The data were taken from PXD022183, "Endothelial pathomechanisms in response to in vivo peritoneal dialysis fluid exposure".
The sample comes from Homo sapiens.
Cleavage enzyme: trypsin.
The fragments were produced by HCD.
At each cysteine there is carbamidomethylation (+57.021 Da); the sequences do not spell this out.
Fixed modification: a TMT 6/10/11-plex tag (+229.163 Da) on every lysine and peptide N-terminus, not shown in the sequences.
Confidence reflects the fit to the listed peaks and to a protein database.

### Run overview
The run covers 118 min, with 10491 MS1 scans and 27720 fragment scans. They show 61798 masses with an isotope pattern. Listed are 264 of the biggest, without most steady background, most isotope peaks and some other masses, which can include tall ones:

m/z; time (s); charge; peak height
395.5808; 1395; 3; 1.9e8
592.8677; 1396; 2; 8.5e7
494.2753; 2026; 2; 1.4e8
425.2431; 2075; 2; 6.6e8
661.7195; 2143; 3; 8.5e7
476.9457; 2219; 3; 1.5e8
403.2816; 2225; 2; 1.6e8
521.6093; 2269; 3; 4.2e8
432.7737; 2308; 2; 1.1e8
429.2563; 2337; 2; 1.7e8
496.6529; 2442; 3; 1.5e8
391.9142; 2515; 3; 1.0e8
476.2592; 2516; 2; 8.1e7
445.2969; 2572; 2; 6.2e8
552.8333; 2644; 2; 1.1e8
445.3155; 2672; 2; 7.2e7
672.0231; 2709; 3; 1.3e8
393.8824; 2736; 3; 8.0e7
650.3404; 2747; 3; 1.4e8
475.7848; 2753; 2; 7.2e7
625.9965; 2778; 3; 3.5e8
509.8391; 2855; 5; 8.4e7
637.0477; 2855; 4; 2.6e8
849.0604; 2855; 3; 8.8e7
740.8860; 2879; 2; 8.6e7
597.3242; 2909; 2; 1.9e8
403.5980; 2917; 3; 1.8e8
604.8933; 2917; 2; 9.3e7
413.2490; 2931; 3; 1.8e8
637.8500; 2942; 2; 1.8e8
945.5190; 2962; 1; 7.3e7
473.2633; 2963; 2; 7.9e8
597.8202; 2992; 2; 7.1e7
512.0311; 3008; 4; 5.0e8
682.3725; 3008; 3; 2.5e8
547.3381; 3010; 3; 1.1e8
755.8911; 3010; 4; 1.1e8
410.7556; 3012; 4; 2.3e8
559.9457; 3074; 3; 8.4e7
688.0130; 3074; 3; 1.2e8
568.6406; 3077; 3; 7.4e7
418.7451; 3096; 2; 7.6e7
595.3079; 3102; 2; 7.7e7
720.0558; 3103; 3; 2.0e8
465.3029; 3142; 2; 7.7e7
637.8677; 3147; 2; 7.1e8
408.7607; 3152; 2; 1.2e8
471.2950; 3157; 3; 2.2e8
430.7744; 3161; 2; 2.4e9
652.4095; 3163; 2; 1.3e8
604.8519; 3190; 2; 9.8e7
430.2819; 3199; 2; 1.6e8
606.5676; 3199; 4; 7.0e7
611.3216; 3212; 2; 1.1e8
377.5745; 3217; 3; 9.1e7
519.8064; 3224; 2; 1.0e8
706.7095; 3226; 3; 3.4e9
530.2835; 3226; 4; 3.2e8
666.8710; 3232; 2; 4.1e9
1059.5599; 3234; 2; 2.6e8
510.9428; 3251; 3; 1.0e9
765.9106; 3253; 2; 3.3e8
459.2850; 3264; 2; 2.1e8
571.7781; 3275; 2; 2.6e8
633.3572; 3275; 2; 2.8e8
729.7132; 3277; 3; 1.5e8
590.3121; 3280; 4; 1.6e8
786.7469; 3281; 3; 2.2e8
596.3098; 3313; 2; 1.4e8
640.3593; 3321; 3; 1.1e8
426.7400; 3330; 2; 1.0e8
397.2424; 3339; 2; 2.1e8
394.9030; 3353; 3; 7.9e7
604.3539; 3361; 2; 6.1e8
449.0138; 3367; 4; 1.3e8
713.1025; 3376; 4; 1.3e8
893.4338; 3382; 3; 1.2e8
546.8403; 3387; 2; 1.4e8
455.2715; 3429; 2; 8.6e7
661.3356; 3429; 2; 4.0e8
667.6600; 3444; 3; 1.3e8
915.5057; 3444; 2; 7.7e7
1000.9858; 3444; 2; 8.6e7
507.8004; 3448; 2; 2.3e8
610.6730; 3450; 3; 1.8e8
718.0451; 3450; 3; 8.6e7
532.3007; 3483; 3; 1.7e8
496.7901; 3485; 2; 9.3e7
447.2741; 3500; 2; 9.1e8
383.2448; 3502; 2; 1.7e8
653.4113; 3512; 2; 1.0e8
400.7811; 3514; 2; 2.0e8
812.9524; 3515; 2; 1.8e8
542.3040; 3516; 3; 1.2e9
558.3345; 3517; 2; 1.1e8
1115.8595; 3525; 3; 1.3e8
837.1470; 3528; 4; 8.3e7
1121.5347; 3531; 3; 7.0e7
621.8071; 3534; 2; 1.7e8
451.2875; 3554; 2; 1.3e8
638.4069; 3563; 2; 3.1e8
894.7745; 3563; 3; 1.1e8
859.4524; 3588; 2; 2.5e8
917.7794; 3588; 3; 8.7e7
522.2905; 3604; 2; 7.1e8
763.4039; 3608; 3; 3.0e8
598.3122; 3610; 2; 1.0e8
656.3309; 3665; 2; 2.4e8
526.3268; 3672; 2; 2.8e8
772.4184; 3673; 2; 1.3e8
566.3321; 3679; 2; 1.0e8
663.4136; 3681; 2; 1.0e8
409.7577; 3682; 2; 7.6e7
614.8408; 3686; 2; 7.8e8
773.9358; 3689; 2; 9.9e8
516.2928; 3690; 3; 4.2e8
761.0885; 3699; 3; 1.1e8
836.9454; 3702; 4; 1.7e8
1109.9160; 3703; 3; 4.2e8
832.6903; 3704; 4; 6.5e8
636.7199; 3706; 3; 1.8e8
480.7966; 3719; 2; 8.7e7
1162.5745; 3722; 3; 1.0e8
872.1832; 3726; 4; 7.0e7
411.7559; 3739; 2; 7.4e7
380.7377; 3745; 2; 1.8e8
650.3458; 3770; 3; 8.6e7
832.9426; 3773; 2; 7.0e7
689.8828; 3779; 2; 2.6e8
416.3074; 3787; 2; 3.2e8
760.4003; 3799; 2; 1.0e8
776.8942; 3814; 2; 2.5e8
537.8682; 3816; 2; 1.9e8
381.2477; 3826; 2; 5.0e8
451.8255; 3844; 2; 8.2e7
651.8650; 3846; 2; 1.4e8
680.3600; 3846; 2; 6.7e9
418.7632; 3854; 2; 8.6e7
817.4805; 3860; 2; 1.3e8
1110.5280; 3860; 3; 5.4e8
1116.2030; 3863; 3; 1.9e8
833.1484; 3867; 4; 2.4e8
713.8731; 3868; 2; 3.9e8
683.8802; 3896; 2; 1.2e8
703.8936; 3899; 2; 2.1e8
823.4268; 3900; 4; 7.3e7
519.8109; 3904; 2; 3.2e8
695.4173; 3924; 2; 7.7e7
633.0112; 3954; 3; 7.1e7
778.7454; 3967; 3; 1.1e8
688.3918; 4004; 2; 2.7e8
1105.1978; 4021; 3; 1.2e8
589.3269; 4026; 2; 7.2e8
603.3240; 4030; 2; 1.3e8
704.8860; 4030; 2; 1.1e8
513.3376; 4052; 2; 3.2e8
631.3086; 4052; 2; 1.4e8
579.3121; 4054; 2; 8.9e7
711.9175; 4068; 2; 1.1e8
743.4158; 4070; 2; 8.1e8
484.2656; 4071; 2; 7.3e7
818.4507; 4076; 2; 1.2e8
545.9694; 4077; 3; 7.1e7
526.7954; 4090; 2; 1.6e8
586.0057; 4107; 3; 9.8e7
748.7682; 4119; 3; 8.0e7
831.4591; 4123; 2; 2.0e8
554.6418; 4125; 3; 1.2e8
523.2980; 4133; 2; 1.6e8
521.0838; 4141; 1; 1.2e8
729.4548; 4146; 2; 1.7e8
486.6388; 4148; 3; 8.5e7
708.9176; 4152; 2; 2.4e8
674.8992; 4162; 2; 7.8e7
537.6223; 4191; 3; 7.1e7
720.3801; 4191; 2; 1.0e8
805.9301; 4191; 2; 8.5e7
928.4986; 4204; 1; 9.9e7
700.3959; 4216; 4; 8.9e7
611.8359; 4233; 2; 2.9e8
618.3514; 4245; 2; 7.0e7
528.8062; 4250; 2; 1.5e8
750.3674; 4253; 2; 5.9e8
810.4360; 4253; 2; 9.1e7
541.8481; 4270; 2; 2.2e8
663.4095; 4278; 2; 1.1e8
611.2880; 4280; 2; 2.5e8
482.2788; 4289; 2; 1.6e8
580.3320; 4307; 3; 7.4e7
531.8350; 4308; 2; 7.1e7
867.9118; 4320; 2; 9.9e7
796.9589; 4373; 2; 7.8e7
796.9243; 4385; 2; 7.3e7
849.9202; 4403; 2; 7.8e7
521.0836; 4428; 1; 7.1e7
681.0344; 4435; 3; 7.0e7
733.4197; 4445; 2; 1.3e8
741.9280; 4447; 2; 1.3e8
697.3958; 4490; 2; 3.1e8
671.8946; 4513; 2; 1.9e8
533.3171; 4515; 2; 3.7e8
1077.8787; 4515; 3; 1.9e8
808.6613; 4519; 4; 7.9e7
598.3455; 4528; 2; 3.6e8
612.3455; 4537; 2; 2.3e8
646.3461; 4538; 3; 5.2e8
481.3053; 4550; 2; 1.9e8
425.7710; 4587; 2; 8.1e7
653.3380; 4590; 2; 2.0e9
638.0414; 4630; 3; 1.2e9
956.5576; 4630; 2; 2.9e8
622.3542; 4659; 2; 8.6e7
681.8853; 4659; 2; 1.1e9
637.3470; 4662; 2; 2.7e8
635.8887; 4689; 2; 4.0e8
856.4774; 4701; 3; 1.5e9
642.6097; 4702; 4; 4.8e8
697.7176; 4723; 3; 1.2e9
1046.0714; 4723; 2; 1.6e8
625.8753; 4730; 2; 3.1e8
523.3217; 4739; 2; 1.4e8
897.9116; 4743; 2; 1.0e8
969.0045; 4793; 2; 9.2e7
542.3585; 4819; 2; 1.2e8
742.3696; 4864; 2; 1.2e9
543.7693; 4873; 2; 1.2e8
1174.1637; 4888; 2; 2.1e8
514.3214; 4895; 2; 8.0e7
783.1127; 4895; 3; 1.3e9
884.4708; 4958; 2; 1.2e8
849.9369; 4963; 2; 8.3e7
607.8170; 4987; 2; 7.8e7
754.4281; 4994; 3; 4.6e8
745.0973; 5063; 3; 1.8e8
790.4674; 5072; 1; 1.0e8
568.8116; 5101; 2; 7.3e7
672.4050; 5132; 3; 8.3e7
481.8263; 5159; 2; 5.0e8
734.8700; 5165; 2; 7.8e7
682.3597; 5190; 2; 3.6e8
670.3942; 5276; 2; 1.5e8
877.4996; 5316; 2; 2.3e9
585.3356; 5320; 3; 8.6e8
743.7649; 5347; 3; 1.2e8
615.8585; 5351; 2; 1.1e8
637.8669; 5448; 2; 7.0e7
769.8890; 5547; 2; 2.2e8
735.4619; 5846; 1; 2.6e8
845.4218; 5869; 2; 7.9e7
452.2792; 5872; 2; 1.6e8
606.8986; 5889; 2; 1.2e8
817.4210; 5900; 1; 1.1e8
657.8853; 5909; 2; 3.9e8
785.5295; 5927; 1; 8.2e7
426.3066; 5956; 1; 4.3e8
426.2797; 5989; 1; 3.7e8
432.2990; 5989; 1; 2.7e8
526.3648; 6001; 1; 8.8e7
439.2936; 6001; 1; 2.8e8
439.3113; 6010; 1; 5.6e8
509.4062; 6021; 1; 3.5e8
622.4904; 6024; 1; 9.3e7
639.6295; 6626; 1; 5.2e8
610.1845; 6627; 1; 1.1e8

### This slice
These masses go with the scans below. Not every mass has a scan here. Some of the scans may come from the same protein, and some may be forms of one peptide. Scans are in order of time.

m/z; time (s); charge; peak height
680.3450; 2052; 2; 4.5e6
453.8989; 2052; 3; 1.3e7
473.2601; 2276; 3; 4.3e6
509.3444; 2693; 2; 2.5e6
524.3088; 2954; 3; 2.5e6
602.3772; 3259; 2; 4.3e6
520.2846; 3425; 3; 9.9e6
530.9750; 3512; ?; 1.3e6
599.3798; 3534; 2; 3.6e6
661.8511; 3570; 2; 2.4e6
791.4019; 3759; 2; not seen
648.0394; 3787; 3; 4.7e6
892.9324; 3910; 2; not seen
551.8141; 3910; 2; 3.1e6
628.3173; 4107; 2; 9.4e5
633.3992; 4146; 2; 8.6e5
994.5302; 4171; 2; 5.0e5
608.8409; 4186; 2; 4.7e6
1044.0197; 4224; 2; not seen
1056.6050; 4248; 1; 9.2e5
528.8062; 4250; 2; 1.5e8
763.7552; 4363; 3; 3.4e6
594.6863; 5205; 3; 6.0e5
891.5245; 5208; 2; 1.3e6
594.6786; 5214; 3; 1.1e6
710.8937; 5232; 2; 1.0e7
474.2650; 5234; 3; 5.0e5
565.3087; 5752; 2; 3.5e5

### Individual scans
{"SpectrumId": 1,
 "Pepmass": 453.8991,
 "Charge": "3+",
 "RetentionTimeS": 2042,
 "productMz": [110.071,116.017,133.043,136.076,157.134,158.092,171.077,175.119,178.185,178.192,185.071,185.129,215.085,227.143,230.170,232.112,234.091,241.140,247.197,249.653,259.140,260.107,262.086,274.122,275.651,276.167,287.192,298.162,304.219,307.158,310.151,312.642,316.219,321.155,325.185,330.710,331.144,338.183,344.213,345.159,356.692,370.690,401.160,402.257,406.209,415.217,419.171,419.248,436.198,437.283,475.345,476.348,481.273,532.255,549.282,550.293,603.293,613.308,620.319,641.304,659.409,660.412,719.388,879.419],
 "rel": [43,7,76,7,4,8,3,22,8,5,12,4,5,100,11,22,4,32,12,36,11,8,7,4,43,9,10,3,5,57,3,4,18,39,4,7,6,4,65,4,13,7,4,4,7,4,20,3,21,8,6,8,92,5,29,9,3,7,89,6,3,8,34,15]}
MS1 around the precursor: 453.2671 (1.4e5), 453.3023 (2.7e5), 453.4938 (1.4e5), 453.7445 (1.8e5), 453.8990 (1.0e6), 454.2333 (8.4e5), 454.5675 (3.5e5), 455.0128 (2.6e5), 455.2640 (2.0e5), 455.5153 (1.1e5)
Annotated peaks: imm(H) (110.071), imm(C(cam)) (133.043), internal AL-CO (157.134), y1-NH3 (158.092), y1 (175.119), internal AL (185.129), intact tag (230.170), internal CV-CO (232.112), internal CT-CO (234.091), b3++ (241.140), y2-NH3 (259.140), internal CV (260.107), internal CT (262.086), internal LC (274.122), y2 (276.167), b1 (287.192), a2 (316.219), b4++ (321.155), internal CVA (331.144), b2 (344.213), internal ALC (345.159), b5++ (370.690), b6++ (406.209), y3-NH3 (419.171), y3 (436.198), b3 (481.273), y4-NH3 (532.255), y4 (549.282), y5-NH3 (603.293), a4 (613.308), y5 (620.319), b4 (641.304), y6 (719.388), y7 (879.419)
Suggested sequence: GGHCVALCTR
Confidence in the match: 99%
Source protein: Bone marrow proteoglycan (PRG2, P13727)

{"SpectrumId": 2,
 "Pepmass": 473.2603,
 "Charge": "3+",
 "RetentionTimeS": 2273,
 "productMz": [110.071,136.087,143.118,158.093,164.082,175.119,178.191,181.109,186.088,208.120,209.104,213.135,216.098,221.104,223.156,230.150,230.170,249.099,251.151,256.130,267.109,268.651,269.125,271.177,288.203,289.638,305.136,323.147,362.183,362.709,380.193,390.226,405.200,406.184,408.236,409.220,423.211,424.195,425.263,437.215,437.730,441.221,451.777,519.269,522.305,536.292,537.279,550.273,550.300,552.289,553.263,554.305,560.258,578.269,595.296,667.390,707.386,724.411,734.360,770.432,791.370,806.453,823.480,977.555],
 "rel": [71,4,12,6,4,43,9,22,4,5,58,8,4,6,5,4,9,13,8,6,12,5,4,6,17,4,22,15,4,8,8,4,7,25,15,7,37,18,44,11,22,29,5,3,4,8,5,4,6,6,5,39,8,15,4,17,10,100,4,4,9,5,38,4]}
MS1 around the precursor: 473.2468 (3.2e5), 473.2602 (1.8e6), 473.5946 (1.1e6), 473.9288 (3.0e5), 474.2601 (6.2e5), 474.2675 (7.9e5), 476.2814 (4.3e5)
Annotated peaks: imm(H) (110.071), y1-NH3 (158.093), y1 (175.119), y3++ (213.135), internal LH-CO (223.156), intact tag (230.170), internal LH (251.151), y4-H2O++ (268.651), internal ELH-H2O (362.183), y6++ (362.709), internal ELH (380.193), y3-NH3 (408.236), y3 (425.263), y4-H2O (536.292), y4-NH3 (537.279), y4 (554.305), y5 (667.390), y6-NH3 (707.386), y6 (724.411)
Suggested sequence: DSVYGLELHR
Confidence in the match: 45%
Alternative assignments: DSVYGLEHLR - 30%; DSYVGLELHR - 20%
The peaks leave doubt about the order of one residue pair.
Source protein: Spindlin-4 (SPIN4, Q56A73), if the peptide is right

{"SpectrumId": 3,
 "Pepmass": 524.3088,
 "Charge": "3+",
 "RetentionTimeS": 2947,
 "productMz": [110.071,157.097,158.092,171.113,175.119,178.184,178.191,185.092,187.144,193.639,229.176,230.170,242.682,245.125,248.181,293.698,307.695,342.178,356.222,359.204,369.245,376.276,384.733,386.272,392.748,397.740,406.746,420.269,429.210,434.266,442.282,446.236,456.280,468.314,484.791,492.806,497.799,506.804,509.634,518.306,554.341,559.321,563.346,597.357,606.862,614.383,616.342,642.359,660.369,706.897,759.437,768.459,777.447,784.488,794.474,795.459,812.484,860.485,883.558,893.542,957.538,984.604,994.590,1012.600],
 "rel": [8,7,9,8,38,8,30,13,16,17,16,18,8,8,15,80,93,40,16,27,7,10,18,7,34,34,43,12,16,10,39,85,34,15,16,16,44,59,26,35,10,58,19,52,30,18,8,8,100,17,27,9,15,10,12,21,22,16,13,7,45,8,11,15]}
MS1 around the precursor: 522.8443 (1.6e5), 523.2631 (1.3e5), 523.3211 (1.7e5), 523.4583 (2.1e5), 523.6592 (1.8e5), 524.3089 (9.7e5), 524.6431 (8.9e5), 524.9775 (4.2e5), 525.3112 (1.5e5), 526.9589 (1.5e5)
Annotated peaks: internal SP-CO (157.097), y1-NH3 (158.092), y1 (175.119), internal SP (185.092), b1++ (193.639), intact tag (230.170), y2-NH3 (245.125), b3++ (307.695), y3-NH3 (342.178), b4++ (356.222), y3 (359.204), b1 (386.272), b5-H2O++ (397.740), b5++ (406.746), y4-NH3 (429.210), y4 (446.236), b6++ (456.280), b2-NH3 (468.314), b7-H2O++ (497.799), b7++ (506.804), p-H2O+++ (518.306), b8-H2O++ (554.341), y5 (559.321), b8++ (563.346), b3-NH3 (597.357), b9++ (606.862), b3 (614.383), y6-H2O (642.359), y6 (660.369), y7 (759.437), a5 (784.488), b5-H2O (794.474), b5-NH3 (795.459), b5 (812.484), y8 (860.485), b6-H2O (893.542), y9 (957.538), a7 (984.604), b7-H2O (994.590), b7 (1012.600)
Suggested sequence: RVEPTVTISPSR
Confidence in the match: 99%
Source protein: HLA class II histocompatibility antigen, DQ beta 1 chain (HLA-DQB1, P01920)

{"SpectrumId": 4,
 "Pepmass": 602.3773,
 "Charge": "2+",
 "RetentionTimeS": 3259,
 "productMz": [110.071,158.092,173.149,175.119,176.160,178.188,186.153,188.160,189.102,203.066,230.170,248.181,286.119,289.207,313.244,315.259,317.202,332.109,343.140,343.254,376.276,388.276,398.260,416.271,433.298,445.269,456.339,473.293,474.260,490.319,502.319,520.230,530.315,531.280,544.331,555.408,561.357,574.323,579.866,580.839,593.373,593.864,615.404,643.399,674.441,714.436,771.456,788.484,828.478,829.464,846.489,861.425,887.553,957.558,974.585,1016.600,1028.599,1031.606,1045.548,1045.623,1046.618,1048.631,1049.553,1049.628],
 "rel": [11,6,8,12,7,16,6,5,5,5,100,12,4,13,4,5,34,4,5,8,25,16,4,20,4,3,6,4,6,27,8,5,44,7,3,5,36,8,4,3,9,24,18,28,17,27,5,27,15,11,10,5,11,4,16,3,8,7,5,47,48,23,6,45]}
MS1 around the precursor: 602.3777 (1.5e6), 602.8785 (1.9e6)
Annotated peaks: intact tag (230.170), a1 (289.207), b1 (317.202), y1 (376.276), a2 (388.276), b2-H2O (398.260), b2 (416.271), b3 (473.293), a4 (502.319), b4 (530.315), y3-NH3 (544.331), y3 (561.357), p-H2O++ (593.373), p-NH3++ (593.864), a5 (615.404), b5 (643.399), y4 (674.441), y5-NH3 (714.436), y6-NH3 (771.456), y6 (788.484), b7 (828.478), y7 (887.553)
Suggested sequence: SVGGIGQK
Confidence in the match: 98%
Source protein: Spliceosome associated factor 3, U4/U6 recycling protein (SART3, Q15020)

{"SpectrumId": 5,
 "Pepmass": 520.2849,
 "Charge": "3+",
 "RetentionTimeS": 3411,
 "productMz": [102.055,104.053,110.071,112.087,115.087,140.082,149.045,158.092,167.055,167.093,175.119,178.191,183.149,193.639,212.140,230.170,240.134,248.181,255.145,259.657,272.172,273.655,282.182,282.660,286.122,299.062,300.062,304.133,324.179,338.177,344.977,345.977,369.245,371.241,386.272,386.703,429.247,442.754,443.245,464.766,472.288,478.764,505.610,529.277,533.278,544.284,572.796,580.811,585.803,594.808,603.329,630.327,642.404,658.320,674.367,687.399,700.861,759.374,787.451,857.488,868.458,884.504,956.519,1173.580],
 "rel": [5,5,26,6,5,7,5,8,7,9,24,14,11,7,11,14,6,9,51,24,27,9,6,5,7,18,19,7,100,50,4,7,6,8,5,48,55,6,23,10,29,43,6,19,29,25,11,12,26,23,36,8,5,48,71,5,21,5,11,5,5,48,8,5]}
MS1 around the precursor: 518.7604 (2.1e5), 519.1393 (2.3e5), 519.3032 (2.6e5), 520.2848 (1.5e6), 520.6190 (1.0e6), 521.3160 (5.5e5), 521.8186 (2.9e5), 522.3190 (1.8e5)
Annotated peaks: imm(E) (102.055), imm(M) (104.053), imm(R-NH3) (112.087), y1-NH3 (158.092), y1 (175.119), b1++ (193.639), intact tag (230.170), y2-NH3 (255.145), y2 (272.172), b2++ (273.655), internal PIA (282.182), internal AMT-H2O (286.122), internal AMT (304.133), b3++ (338.177), y3 (371.241), b1 (386.272), b4++ (386.703), y8++ (442.754), b5++ (443.245), y4 (472.288), b6++ (478.764), b2-NH3 (529.277), b7++ (544.284), b8-H2O++ (585.803), b8++ (594.808), y5 (603.329), b3-NH3 (658.320), y6 (674.367), y7 (787.451), b5-NH3 (868.458), y8 (884.504), b6 (956.519), y10 (1173.580)
Suggested sequence: RCEPIAMTVPR
Confidence in the match: 99%
Source protein: Coronin-1A (CORO1A, P31146)

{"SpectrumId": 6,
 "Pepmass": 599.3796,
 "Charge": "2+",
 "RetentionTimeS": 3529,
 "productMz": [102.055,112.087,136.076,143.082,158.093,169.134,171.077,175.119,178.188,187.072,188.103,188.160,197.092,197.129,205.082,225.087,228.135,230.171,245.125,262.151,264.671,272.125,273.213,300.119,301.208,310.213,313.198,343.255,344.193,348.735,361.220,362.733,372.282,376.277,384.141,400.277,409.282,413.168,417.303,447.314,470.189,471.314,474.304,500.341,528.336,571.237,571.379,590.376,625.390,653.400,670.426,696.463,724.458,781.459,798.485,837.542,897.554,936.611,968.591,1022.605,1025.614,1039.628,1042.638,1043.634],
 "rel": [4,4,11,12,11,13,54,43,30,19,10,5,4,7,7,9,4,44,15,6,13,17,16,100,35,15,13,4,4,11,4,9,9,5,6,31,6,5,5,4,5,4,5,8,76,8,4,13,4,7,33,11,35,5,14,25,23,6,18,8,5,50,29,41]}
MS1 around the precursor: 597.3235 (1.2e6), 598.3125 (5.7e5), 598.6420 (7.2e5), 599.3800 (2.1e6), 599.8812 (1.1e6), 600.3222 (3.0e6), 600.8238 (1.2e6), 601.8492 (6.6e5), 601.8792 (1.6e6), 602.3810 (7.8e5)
Annotated peaks: imm(R-NH3) (112.087), y1-NH3 (158.093), internal PV-CO (169.134), y1 (175.119), internal PV (197.129), internal VQ (228.135), intact tag (230.171), y2-NH3 (245.125), y2 (262.151), a1 (273.213), b1 (301.208), internal PVL (310.213), y3-NH3 (344.193), y3 (361.220), a2 (372.282), b2 (400.277), internal PVLV (409.282), y4 (474.304), a3 (500.341), b3 (528.336), p-H2O++ (590.376), b4 (625.390), y6-NH3 (653.400), y6 (670.426), a5 (696.463), b5 (724.458), y7-NH3 (781.459), y7 (798.485), b6 (837.542), y8 (897.554), b7 (936.611)
Suggested sequence: AVQPVLVSR
Confidence in the match: 99%
Source protein: Lysophosphatidylcholine acyltransferase 2 (LPCAT2, Q7L5N7)

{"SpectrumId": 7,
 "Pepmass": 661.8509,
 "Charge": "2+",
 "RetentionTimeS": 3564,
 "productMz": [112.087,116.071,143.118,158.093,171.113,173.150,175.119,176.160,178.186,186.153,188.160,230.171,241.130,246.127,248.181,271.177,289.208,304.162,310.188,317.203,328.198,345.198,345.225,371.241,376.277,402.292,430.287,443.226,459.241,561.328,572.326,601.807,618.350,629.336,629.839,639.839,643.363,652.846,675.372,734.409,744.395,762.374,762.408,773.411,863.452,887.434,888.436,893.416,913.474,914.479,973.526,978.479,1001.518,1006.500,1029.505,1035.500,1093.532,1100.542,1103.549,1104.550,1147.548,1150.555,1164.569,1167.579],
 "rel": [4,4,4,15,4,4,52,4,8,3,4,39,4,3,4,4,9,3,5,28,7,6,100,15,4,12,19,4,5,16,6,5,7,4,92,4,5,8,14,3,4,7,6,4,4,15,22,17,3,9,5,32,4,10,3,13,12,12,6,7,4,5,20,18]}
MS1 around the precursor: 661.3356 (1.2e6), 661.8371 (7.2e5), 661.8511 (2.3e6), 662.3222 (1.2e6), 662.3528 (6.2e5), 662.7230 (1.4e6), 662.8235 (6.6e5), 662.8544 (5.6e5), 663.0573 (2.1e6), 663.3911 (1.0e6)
Annotated peaks: imm(R-NH3) (112.087), internal GL-CO (143.118), y1-NH3 (158.093), internal GL (171.113), y1 (175.119), intact tag (230.171), y2-NH3 (271.177), a1 (289.208), b1 (317.203), y3-NH3 (328.198), y3 (345.225), a2 (402.292), b2 (430.287), y4-NH3 (443.226), b3 (561.328), b4 (618.350), p-H2O++ (652.846), b5 (675.372), a6 (734.409), b6-H2O (744.395), y8 (762.374), b6 (762.408), b7 (863.452), y9 (893.416), b8 (978.479), y10 (1006.500), b9 (1035.500)
Suggested sequence: SIMGGSTDGLR
Confidence in the match: 99%
Source protein: Protein transport protein Sec31A (SEC31A, O94979)

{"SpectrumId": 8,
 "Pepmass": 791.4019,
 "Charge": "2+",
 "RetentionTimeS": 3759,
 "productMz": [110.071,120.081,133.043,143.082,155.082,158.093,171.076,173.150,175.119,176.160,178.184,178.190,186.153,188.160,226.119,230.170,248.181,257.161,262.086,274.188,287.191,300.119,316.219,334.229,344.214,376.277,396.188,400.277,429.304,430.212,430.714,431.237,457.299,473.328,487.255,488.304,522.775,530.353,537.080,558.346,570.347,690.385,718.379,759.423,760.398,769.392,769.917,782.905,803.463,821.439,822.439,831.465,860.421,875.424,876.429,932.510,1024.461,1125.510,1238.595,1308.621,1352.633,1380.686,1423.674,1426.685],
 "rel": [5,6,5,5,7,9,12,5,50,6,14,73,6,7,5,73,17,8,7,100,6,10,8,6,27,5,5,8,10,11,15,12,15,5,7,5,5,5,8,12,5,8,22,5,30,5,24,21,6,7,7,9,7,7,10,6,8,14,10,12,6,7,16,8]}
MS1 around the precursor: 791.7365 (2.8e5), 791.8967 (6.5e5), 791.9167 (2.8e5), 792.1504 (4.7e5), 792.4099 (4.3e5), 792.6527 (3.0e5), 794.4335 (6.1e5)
Annotated peaks: imm(C(cam)) (133.043), y1-NH3 (158.093), y1 (175.119), intact tag (230.170), y2-NH3 (257.161), y2 (274.188), a1 (316.219), b1 (344.214), a2 (429.304), b2 (457.299), a3 (530.353), b3 (558.346), a4 (690.385), b4 (718.379), a5 (803.463), b5 (831.465), b6 (932.510), y8 (1024.461), y9 (1125.510), y10 (1238.595), b9 (1308.621)
Suggested sequence: NITCITCTDVR
Confidence in the match: 99%
Source protein: E3 ubiquitin-protein ligase parkin (PRKN, O60260)

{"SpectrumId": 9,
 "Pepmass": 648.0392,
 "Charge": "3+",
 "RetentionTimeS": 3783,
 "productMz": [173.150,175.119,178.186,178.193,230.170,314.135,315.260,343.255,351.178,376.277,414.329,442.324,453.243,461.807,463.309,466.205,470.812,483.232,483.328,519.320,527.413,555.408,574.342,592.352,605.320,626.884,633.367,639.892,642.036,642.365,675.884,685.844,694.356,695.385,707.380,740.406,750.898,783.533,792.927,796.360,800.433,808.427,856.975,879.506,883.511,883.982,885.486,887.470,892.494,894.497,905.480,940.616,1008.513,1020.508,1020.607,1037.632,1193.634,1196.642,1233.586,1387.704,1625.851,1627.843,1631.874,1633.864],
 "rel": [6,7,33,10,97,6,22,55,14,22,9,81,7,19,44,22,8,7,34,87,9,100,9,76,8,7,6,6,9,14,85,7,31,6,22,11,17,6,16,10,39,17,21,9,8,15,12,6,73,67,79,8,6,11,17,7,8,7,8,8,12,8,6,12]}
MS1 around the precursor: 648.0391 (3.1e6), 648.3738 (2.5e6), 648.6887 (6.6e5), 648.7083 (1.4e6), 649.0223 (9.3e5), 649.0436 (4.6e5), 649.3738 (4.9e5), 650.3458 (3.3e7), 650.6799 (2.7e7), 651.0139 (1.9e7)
Annotated peaks: intact tag (230.170), internal DPT (314.135), a1 (315.260), b1 (343.255), y1 (376.277), a2 (414.329), b2 (442.324), y6++ (453.243), b6++ (461.807), y2 (463.309), internal PNRD (483.232), b7++ (519.320), a3 (527.413), b3 (555.408), y3-H2O (574.342), y3 (592.352), p-H2O+++ (642.036), p-NH3+++ (642.365), b10++ (675.884), y10-NH3++ (685.844), y10++ (694.356), y4 (707.380), b11++ (740.406), y11++ (750.898), y12++ (800.433), y5 (808.427), y6-H2O (887.470), y6 (905.480), y7 (1020.508), b7-NH3 (1020.607), b7 (1037.632), y10 (1387.704)
Suggested sequence: LVIPNRDPTDESK
Confidence in the match: 99%
Source protein: Tensin-1 (TNS1, Q9HBL0)

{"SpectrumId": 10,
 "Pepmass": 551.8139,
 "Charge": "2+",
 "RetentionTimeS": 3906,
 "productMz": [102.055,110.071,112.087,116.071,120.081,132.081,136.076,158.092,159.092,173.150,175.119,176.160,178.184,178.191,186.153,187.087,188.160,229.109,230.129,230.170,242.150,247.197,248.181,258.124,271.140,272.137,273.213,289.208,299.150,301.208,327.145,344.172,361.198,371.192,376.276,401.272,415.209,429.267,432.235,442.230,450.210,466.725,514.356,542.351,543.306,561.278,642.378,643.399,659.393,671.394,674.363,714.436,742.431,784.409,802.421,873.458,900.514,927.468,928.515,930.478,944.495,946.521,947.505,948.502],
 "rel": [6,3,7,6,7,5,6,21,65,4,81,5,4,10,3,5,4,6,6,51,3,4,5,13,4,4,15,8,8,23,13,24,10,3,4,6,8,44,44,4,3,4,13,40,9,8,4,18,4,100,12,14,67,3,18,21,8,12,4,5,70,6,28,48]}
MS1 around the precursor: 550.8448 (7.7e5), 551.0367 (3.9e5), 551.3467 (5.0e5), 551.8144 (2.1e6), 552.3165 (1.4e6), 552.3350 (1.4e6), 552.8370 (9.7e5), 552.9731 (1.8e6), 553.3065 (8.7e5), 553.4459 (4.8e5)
Annotated peaks: imm(E) (102.055), imm(R-NH3) (112.087), y1-NH3 (158.092), imm(W) (159.092), y1 (175.119), internal AW-CO (230.129), intact tag (230.170), internal QL (242.150), internal AW (258.124), y4-H2O++ (272.137), a1 (273.213), b1 (301.208), y2-NH3 (344.172), y2 (361.198), internal QLE (371.192), a2 (401.272), y3-NH3 (415.209), b2 (429.267), y3 (432.235), internal QLEA (442.230), a3 (514.356), b3 (542.351), p-NH3++ (543.306), y4 (561.278), a4 (643.399), b4 (671.394), y5 (674.363), a5 (714.436), b5 (742.431), y6-H2O (784.409), y6 (802.421), a6 (900.514), b6 (928.515)
Suggested sequence: AQLEAWR
Confidence in the match: 99%
Source protein: TRIO and F-actin-binding protein (TRIOBP, Q9H2D6)

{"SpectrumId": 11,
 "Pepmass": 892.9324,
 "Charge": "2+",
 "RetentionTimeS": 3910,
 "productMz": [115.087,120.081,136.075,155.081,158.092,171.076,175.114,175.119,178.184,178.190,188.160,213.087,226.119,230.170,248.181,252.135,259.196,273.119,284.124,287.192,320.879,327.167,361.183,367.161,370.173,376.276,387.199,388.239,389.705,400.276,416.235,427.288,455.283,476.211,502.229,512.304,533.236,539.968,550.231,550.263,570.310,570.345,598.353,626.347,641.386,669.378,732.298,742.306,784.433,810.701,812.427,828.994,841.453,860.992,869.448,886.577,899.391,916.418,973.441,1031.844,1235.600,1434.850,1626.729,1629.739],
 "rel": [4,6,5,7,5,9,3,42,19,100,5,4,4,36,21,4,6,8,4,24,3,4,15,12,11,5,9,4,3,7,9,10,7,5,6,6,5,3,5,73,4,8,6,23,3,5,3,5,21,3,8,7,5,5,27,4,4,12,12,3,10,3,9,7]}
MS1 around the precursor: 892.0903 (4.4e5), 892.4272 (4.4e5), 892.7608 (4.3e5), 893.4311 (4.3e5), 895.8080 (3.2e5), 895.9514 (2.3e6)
Annotated peaks: imm(Y) (136.075), internal GP (155.081), y1-NH3 (158.092), y1 (175.119), internal PD (213.087), internal PAG (226.119), intact tag (230.170), internal GPP (252.135), a1 (259.196), y2-NH3 (273.119), b1 (287.192), internal PPGD (367.161), y3-NH3 (370.173), y3 (387.199), a3 (427.288), b3 (455.283), b4 (512.304), y4-NH3 (533.236), y4 (550.263), a5 (598.353), b5 (626.347), a6 (784.433), b6 (812.427), a7 (841.453), b7 (869.448), y8-NH3 (899.391), y8 (916.418), y9 (973.441), b11 (1235.600)
Suggested sequence: GPAGNWGPPGDYPDR
Confidence in the match: 99%
Source protein: Protein PRRC2A (PRRC2A, P48634)

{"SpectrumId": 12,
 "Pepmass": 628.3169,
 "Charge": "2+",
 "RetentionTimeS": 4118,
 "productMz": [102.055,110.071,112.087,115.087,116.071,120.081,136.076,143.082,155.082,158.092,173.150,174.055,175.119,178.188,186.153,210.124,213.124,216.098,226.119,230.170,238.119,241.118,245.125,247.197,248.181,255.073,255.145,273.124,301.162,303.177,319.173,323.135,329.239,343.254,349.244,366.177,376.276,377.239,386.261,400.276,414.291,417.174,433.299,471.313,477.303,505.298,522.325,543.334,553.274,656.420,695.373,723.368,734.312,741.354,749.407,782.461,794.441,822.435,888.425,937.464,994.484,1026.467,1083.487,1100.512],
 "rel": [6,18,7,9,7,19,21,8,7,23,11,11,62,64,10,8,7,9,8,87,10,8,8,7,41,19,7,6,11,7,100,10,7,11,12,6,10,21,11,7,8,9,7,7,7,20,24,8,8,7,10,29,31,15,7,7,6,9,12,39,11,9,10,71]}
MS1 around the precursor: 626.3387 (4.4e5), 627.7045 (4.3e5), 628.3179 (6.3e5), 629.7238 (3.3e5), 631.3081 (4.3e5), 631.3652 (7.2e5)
Annotated peaks: imm(R-NH3) (112.087), imm(F) (120.081), y1-NH3 (158.092), y1 (175.119), intact tag (230.170), y2-NH3 (245.125), y3-H2O (301.162), y3 (319.173), a1 (349.244), b1 (377.239), y4-NH3 (417.174), a2 (477.303), b2 (505.298), a3 (695.373), b3 (723.368), y6-NH3 (734.312), a4 (794.441), b4 (822.435), b5 (937.464), b6 (994.484)
Suggested sequence: FQW[+31.9898]VDGSR
Confidence in the match: 90%
Source protein: Bone marrow proteoglycan (PRG2, P13727)

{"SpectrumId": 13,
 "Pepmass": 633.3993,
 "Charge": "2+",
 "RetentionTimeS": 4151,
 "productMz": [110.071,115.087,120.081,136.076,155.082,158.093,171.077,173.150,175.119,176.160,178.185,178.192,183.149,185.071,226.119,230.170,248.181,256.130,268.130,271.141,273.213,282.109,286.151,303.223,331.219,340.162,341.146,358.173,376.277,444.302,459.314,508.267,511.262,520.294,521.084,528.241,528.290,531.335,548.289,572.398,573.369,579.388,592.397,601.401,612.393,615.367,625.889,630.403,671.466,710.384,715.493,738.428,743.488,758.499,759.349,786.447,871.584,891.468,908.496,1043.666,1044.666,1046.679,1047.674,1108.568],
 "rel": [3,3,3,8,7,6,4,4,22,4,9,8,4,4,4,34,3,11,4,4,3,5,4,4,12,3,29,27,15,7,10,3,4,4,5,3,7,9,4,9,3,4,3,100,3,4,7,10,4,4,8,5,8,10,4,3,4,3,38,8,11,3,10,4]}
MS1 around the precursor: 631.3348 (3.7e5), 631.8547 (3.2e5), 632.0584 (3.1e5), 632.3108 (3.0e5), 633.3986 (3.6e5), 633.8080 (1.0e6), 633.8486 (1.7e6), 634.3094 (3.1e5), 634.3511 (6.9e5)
Annotated peaks: intact tag (230.170), a1 (303.223), b1 (331.219), y1 (376.277), b2 (444.302), y2-CH4SO (459.314), b3 (531.335), y3-CH4SO (572.398), p-CH4SO++ (601.401), b4-H2O (612.393), b4 (630.403), y4-CH4SO (671.466), a5 (715.493), b5 (743.488), y5-CH4SO (758.499), y6-CH4SO (871.584)
Suggested sequence: TISVIM[+15.9949]K
Confidence in the match: 90%
Source protein: Sulfide:quinone oxidoreductase, mitochondrial (SQOR, Q9Y6N5)

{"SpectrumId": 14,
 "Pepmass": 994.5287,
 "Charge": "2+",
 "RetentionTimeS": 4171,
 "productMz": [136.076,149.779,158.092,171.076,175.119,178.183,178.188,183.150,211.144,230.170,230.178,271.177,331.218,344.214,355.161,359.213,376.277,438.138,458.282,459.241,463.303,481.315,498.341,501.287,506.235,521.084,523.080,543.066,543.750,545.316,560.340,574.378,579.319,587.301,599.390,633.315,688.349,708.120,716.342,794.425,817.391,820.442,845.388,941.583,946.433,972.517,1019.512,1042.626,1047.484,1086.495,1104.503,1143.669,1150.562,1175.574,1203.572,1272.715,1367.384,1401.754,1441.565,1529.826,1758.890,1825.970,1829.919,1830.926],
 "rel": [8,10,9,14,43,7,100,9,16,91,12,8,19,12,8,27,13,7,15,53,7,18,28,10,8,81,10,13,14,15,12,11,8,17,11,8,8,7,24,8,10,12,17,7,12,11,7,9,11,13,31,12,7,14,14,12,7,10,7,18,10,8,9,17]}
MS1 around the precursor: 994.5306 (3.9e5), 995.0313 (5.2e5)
Annotated peaks: y1-NH3 (158.092), y1 (175.119), intact tag (230.170), y2-NH3 (271.177), b1 (344.214), b2 (459.241), y4-NH3 (481.315), y4 (498.341), b3 (587.301), y5 (599.390), a4 (688.349), b4 (716.342), a5 (817.391), b5 (845.388), y9 (941.583), b6 (946.433), y10 (1042.626), b7 (1047.484), b8-H2O (1086.495), b8 (1104.503), y11 (1143.669), a9 (1175.574), b9 (1203.572), y12 (1272.715), y13 (1401.754), y14 (1529.826)
Suggested sequence: NDQEETTGVVSTPLIR
Confidence in the match: 99%
Source protein: HLA class II histocompatibility antigen, DQ beta 1 chain (HLA-DQB1, P01920)

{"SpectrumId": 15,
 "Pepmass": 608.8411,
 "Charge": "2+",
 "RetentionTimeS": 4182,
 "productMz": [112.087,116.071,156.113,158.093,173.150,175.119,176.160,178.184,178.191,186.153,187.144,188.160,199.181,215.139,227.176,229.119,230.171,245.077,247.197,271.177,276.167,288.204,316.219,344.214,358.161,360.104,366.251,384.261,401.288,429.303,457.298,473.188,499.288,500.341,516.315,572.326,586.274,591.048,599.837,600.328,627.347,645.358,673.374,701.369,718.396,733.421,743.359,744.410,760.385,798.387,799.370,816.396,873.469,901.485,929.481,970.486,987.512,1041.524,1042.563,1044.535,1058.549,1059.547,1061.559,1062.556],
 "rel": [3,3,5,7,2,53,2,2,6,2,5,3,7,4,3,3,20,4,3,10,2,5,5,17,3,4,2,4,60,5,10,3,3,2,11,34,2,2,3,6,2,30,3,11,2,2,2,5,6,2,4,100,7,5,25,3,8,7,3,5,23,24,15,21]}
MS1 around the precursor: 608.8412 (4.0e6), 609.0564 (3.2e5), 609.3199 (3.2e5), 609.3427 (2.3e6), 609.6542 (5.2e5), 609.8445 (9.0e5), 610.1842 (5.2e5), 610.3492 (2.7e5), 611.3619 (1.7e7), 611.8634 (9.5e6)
Annotated peaks: imm(R-NH3) (112.087), y1-NH3 (158.093), y1 (175.119), internal LI-CO (199.181), internal LI (227.176), internal LD (229.119), intact tag (230.171), internal DE (245.077), y2-NH3 (271.177), y2 (288.204), a1 (316.219), b1 (344.214), internal LDE (358.161), internal DED (360.104), y3-NH3 (384.261), y3 (401.288), a2 (429.303), b2 (457.298), internal LDED (473.188), y4-NH3 (499.288), y4 (516.315), b3 (572.326), p-H2O++ (599.837), p-NH3++ (600.328), y5-H2O (627.347), y5 (645.358), a4 (673.374), b4 (701.369), y6-NH3 (743.359), y6 (760.385), b5-H2O (798.387), b5-NH3 (799.370), b5 (816.396), y7 (873.469), a6 (901.485), b6 (929.481), b7 (1042.563)
Suggested sequence: NLDEDLIR
Confidence in the match: 95%
Source protein: Ubiquitin-like modifier-activating enzyme 1 (UBA1, P22314) (or a close relative)

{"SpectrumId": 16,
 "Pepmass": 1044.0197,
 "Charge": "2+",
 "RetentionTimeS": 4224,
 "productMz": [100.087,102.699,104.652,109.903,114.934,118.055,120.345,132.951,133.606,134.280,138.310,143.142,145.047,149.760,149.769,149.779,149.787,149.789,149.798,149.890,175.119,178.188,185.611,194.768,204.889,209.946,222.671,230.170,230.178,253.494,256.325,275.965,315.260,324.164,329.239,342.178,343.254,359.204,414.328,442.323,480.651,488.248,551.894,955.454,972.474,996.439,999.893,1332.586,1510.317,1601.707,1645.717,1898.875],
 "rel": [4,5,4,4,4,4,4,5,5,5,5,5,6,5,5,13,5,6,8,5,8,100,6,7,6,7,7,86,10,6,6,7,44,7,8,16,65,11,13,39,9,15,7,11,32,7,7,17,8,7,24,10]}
Annotated peaks: y1 (175.119), intact tag (230.170), a1 (315.260), y3-NH3 (342.178), b1 (343.254), y3 (359.204), a2 (414.328), b2 (442.323), y4 (488.248), y8-NH3 (955.454), y8 (972.474), y11 (1332.586), y14 (1645.717)
Suggested sequence: IVPTDMNDQNLEEPSR
Confidence in the match: 90%
Source protein: Alpha-1,2-mannosyltransferase ALG9 (ALG9, Q9H6U8)

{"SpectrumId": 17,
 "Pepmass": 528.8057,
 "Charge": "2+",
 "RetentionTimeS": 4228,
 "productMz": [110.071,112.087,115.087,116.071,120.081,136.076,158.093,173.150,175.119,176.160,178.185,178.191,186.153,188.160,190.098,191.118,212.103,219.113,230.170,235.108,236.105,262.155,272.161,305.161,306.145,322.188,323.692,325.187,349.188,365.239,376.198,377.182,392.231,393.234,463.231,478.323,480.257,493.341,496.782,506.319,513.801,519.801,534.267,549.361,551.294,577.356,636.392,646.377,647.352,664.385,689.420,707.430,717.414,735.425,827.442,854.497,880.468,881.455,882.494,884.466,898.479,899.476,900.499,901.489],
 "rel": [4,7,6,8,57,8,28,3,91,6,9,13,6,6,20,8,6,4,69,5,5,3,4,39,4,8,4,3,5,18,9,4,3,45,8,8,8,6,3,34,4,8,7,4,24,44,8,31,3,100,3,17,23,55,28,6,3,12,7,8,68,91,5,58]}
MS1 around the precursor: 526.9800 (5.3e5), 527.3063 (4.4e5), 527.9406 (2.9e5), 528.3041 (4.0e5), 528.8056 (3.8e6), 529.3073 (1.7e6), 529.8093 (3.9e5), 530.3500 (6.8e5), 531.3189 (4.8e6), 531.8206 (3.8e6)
Annotated peaks: imm(R-NH3) (112.087), imm(F) (120.081), imm(Y) (136.076), y1-NH3 (158.093), y1 (175.119), internal AF-CO (191.118), internal AF (219.113), intact tag (230.170), internal IAS (272.161), y2-NH3 (305.161), internal SAF (306.145), y2 (322.188), a1 (365.239), y3-NH3 (376.198), internal ASAF (377.182), b1 (393.234), y4-NH3 (463.231), a2 (478.323), y4 (480.257), b2 (506.319), p-H2O++ (519.801), y5-NH3 (534.267), a3 (549.361), y5 (551.294), b3 (577.356), a4 (636.392), b4-H2O (646.377), y6-NH3 (647.352), b4 (664.385), a5 (707.430), b5-H2O (717.414), b5 (735.425), a6 (854.497), b6 (882.494)
Suggested sequence: YIASAFR
Confidence in the match: 99%
Source protein: Alpha-1-acid glycoprotein 1 (ORM1, P02763) (or a close relative)

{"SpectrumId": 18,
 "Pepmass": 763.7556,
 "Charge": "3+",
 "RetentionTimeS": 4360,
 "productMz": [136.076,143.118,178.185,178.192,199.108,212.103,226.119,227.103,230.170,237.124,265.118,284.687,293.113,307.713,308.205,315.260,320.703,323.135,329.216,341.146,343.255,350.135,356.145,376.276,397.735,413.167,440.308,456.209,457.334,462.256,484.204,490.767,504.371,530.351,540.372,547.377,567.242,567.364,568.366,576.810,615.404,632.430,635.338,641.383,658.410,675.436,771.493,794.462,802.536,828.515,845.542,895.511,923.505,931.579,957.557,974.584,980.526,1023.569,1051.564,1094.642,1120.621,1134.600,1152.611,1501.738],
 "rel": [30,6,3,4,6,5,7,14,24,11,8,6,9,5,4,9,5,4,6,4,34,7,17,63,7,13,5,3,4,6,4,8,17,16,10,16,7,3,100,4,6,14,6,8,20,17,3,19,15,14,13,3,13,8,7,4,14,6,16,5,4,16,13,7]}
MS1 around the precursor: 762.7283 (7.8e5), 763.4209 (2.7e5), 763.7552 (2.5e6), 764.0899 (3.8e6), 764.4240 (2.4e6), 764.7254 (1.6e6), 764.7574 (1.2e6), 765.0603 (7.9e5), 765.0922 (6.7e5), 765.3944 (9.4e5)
Annotated peaks: none made
Suggested sequence: no confident match

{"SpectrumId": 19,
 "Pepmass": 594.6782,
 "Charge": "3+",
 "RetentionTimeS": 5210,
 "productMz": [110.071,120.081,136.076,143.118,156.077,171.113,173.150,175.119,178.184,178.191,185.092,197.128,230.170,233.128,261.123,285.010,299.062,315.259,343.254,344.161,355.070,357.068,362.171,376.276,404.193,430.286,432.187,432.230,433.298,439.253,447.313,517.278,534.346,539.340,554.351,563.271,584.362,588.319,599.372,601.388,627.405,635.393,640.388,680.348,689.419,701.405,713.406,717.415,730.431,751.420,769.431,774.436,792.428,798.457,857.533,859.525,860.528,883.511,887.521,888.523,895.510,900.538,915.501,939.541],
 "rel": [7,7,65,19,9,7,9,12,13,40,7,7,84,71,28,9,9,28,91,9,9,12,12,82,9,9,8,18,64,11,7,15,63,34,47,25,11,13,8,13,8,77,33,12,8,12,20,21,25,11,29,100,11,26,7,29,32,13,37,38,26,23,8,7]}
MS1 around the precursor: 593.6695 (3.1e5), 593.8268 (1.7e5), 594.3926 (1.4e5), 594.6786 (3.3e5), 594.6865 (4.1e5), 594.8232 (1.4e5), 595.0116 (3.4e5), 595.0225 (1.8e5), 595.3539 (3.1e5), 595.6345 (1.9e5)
Annotated peaks: imm(Y) (136.076), internal GL-CO (143.118), internal GL (171.113), intact tag (230.170), internal PY-CO (233.128), internal PY (261.123), a1 (315.259), b1 (343.254), internal PYT-H2O (344.161), internal PYT (362.171), y1 (376.276), internal PGGYG (432.187), y2 (433.298), y6-H2O++ (439.253), y3 (534.346), b4 (554.351), y4 (635.393), a5 (689.419), b5 (717.415), b6 (774.436), y5 (798.457), a7 (859.525), b7 (887.521), b7 iso1 (888.523), y6 (895.510)
Suggested sequence: LPGGYGLPYTTGK
Confidence in the match: 99%
Source protein: Elastin (ELN, P15502)

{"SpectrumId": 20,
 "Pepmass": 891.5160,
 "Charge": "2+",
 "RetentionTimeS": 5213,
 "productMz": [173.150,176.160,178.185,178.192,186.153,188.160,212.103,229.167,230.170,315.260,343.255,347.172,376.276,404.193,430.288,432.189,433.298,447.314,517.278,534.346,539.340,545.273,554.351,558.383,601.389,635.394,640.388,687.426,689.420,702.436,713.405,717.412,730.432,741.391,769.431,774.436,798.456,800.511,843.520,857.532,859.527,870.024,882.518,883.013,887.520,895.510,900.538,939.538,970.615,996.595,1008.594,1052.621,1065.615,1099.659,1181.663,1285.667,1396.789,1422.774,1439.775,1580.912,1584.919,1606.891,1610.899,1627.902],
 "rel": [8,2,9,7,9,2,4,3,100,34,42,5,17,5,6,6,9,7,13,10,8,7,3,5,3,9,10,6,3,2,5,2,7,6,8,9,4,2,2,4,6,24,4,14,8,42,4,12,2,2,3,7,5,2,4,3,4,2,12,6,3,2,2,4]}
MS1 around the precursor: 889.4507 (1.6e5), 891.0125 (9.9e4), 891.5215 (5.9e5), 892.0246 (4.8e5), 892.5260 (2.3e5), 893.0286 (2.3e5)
The same neutral mass as scan 19, at another charge and at about the same time. The peaks in common include scan 19's b6, b7, y1, y2, y3, y4, y5 and y6.
Annotated peaks: internal PGG (212.103), intact tag (230.170), a1 (315.260), b1 (343.255), y1 (376.276), internal PGGYG (432.189), y2 (433.298), y3 (534.346), internal PGGYGL (545.273), b4 (554.351), y4 (635.394), a5 (689.420), b5 (717.412), b6 (774.436), y5 (798.456), a7 (859.527), p-H2O++ (882.518), b7 (887.520), y6 (895.510), y7 (1008.594), y8 (1065.615), y12 (1439.775)
Suggested sequence: LPGGYGLPYTTGK
Confidence in the match: 99%
Source protein: Elastin (ELN, P15502)

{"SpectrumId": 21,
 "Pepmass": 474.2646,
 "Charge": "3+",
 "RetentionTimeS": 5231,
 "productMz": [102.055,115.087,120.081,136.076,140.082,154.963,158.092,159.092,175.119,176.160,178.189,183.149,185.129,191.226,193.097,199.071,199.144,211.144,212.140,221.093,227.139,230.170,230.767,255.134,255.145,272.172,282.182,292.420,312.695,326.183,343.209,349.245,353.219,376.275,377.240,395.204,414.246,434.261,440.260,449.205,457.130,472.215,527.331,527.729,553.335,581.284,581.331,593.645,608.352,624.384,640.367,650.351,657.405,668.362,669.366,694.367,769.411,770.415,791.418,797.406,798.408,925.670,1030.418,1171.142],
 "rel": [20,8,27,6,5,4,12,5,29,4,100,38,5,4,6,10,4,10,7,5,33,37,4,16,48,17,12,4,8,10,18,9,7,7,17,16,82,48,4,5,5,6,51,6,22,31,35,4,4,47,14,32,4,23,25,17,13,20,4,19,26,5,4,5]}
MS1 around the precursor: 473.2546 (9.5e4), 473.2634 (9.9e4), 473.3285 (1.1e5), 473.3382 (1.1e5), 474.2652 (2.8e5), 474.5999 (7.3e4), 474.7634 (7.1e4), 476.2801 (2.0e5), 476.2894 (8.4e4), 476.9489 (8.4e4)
Annotated peaks: imm(E) (102.055), imm(F) (120.081), y1-NH3 (158.092), y1 (175.119), internal PL-CO (183.149), internal LA (185.129), internal PL (211.144), intact tag (230.170), y2-NH3 (255.145), y2 (272.172), internal PLA (282.182), y6++ (312.695), y3-NH3 (326.183), y3 (343.209), a1 (349.245), internal PLAA (353.219), b1 (377.240), y4 (414.246), b2 (434.261), y5 (527.331), a3 (553.335), b3 (581.331), y6 (624.384), a4 (640.367), b4-H2O (650.351), b4 (668.362), a5 (769.411), b5 (797.406)
Suggested sequence: FGFSEPLAAPR
Confidence in the match: 99%
Source protein: Ubiquitin-like modifier-activating enzyme 1 (UBA1, P22314)

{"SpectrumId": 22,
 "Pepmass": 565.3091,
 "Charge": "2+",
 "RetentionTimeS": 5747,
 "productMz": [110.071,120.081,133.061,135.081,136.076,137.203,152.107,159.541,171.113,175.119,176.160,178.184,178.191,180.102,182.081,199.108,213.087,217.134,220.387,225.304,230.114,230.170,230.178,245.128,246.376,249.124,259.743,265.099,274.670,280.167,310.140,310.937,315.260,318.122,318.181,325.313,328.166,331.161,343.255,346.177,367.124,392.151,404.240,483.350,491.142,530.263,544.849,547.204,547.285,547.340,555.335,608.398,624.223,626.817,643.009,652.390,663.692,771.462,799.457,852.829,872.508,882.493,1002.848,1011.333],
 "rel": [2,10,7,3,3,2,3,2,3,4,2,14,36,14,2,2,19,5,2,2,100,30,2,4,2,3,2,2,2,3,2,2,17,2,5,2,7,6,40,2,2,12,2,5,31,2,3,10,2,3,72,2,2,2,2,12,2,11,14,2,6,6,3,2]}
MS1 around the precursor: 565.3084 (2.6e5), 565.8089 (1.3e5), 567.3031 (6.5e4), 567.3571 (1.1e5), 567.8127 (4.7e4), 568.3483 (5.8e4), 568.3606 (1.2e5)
Annotated peaks: imm(F) (120.081), y1 (133.061), internal TP-CO (171.113), internal TP (199.108), y2-NH3 (213.087), internal PF-CO (217.134), y2 (230.114), intact tag (230.170), internal PF (245.128), internal FT (249.124), internal PDP (310.140), a1 (315.260), internal PFT-H2O (328.166), y3 (331.161), b1 (343.255), internal PFT (346.177), b3 (555.335), b4 (652.390), a5 (771.462), b5 (799.457), b6-H2O (882.493)
Suggested sequence: LPDPFTPN
Confidence in the match: 99%
Source protein: CCR4-NOT transcription complex subunit 1 (CNOT1, A5YKK6)

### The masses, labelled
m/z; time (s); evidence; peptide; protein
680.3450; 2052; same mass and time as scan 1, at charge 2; GGHCVALCTR; PRG2
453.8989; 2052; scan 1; GGHCVALCTR; PRG2
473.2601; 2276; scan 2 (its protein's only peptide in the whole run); DSVYGLELHR (only a guess); SPIN4, if the peptide is right (rests on one peptide)
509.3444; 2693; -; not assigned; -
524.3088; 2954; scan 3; RVEPTVTISPSR; HLA-DQB1
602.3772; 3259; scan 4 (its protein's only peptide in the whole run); SVGGIGQK; SART3 (rests on one peptide)
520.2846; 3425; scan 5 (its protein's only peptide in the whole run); RCEPIAMTVPR; CORO1A (rests on one peptide)
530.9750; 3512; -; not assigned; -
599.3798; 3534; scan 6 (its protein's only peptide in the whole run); AVQPVLVSR; LPCAT2 (rests on one peptide)
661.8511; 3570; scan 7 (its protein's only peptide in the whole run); SIMGGSTDGLR; SEC31A (rests on one peptide)
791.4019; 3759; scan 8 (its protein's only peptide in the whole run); NITCITCTDVR; PRKN (rests on one peptide)
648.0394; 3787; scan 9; LVIPNRDPTDESK; TNS1
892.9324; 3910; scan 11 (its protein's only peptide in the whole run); GPAGNWGPPGDYPDR; PRRC2A (rests on one peptide)
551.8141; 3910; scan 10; AQLEAWR; TRIOBP
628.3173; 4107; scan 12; FQW[+31.9898]VDGSR; PRG2
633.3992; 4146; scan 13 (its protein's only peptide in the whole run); TISVIM[+15.9949]K; SQOR (rests on one peptide)
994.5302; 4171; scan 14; NDQEETTGVVSTPLIR; HLA-DQB1
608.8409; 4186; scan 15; NLDEDLIR; UBA1 (or a close relative)
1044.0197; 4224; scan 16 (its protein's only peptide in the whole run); IVPTDMNDQNLEEPSR; ALG9 (rests on one peptide)
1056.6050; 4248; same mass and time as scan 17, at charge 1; YIASAFR; ORM1 (or a close relative)
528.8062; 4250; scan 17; YIASAFR; ORM1 (or a close relative)
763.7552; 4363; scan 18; not assigned; -
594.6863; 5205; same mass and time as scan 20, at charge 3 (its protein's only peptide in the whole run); LPGGYGLPYTTGK; ELN (rests on one peptide)
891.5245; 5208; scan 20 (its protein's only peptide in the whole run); LPGGYGLPYTTGK; ELN (rests on one peptide)
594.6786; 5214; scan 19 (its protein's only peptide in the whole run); LPGGYGLPYTTGK; ELN (rests on one peptide)
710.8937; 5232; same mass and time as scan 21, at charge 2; FGFSEPLAAPR; UBA1
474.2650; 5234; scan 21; FGFSEPLAAPR; UBA1
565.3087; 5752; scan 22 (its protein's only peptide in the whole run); LPDPFTPN; CNOT1 (rests on one peptide)

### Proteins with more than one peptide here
- Scans 1 and 12: 2 peptides of Bone marrow proteoglycan (PRG2, P13727). These scans cover residues 172-179 and 194-203 of its 222 residues.
- Scans 3 and 14: 2 peptides of HLA class II histocompatibility antigen, DQ beta 1 chain (HLA-DQB1, P01920). These scans cover residues 126-137 and 166-181 of its 261 residues.
- Scans 15 and 21: 2 peptides of Ubiquitin-like modifier-activating enzyme 1 (UBA1, P22314). These scans cover residues 377-384 and 934-944 of its 1058 residues. 1 of the peptides could also come from a close relative.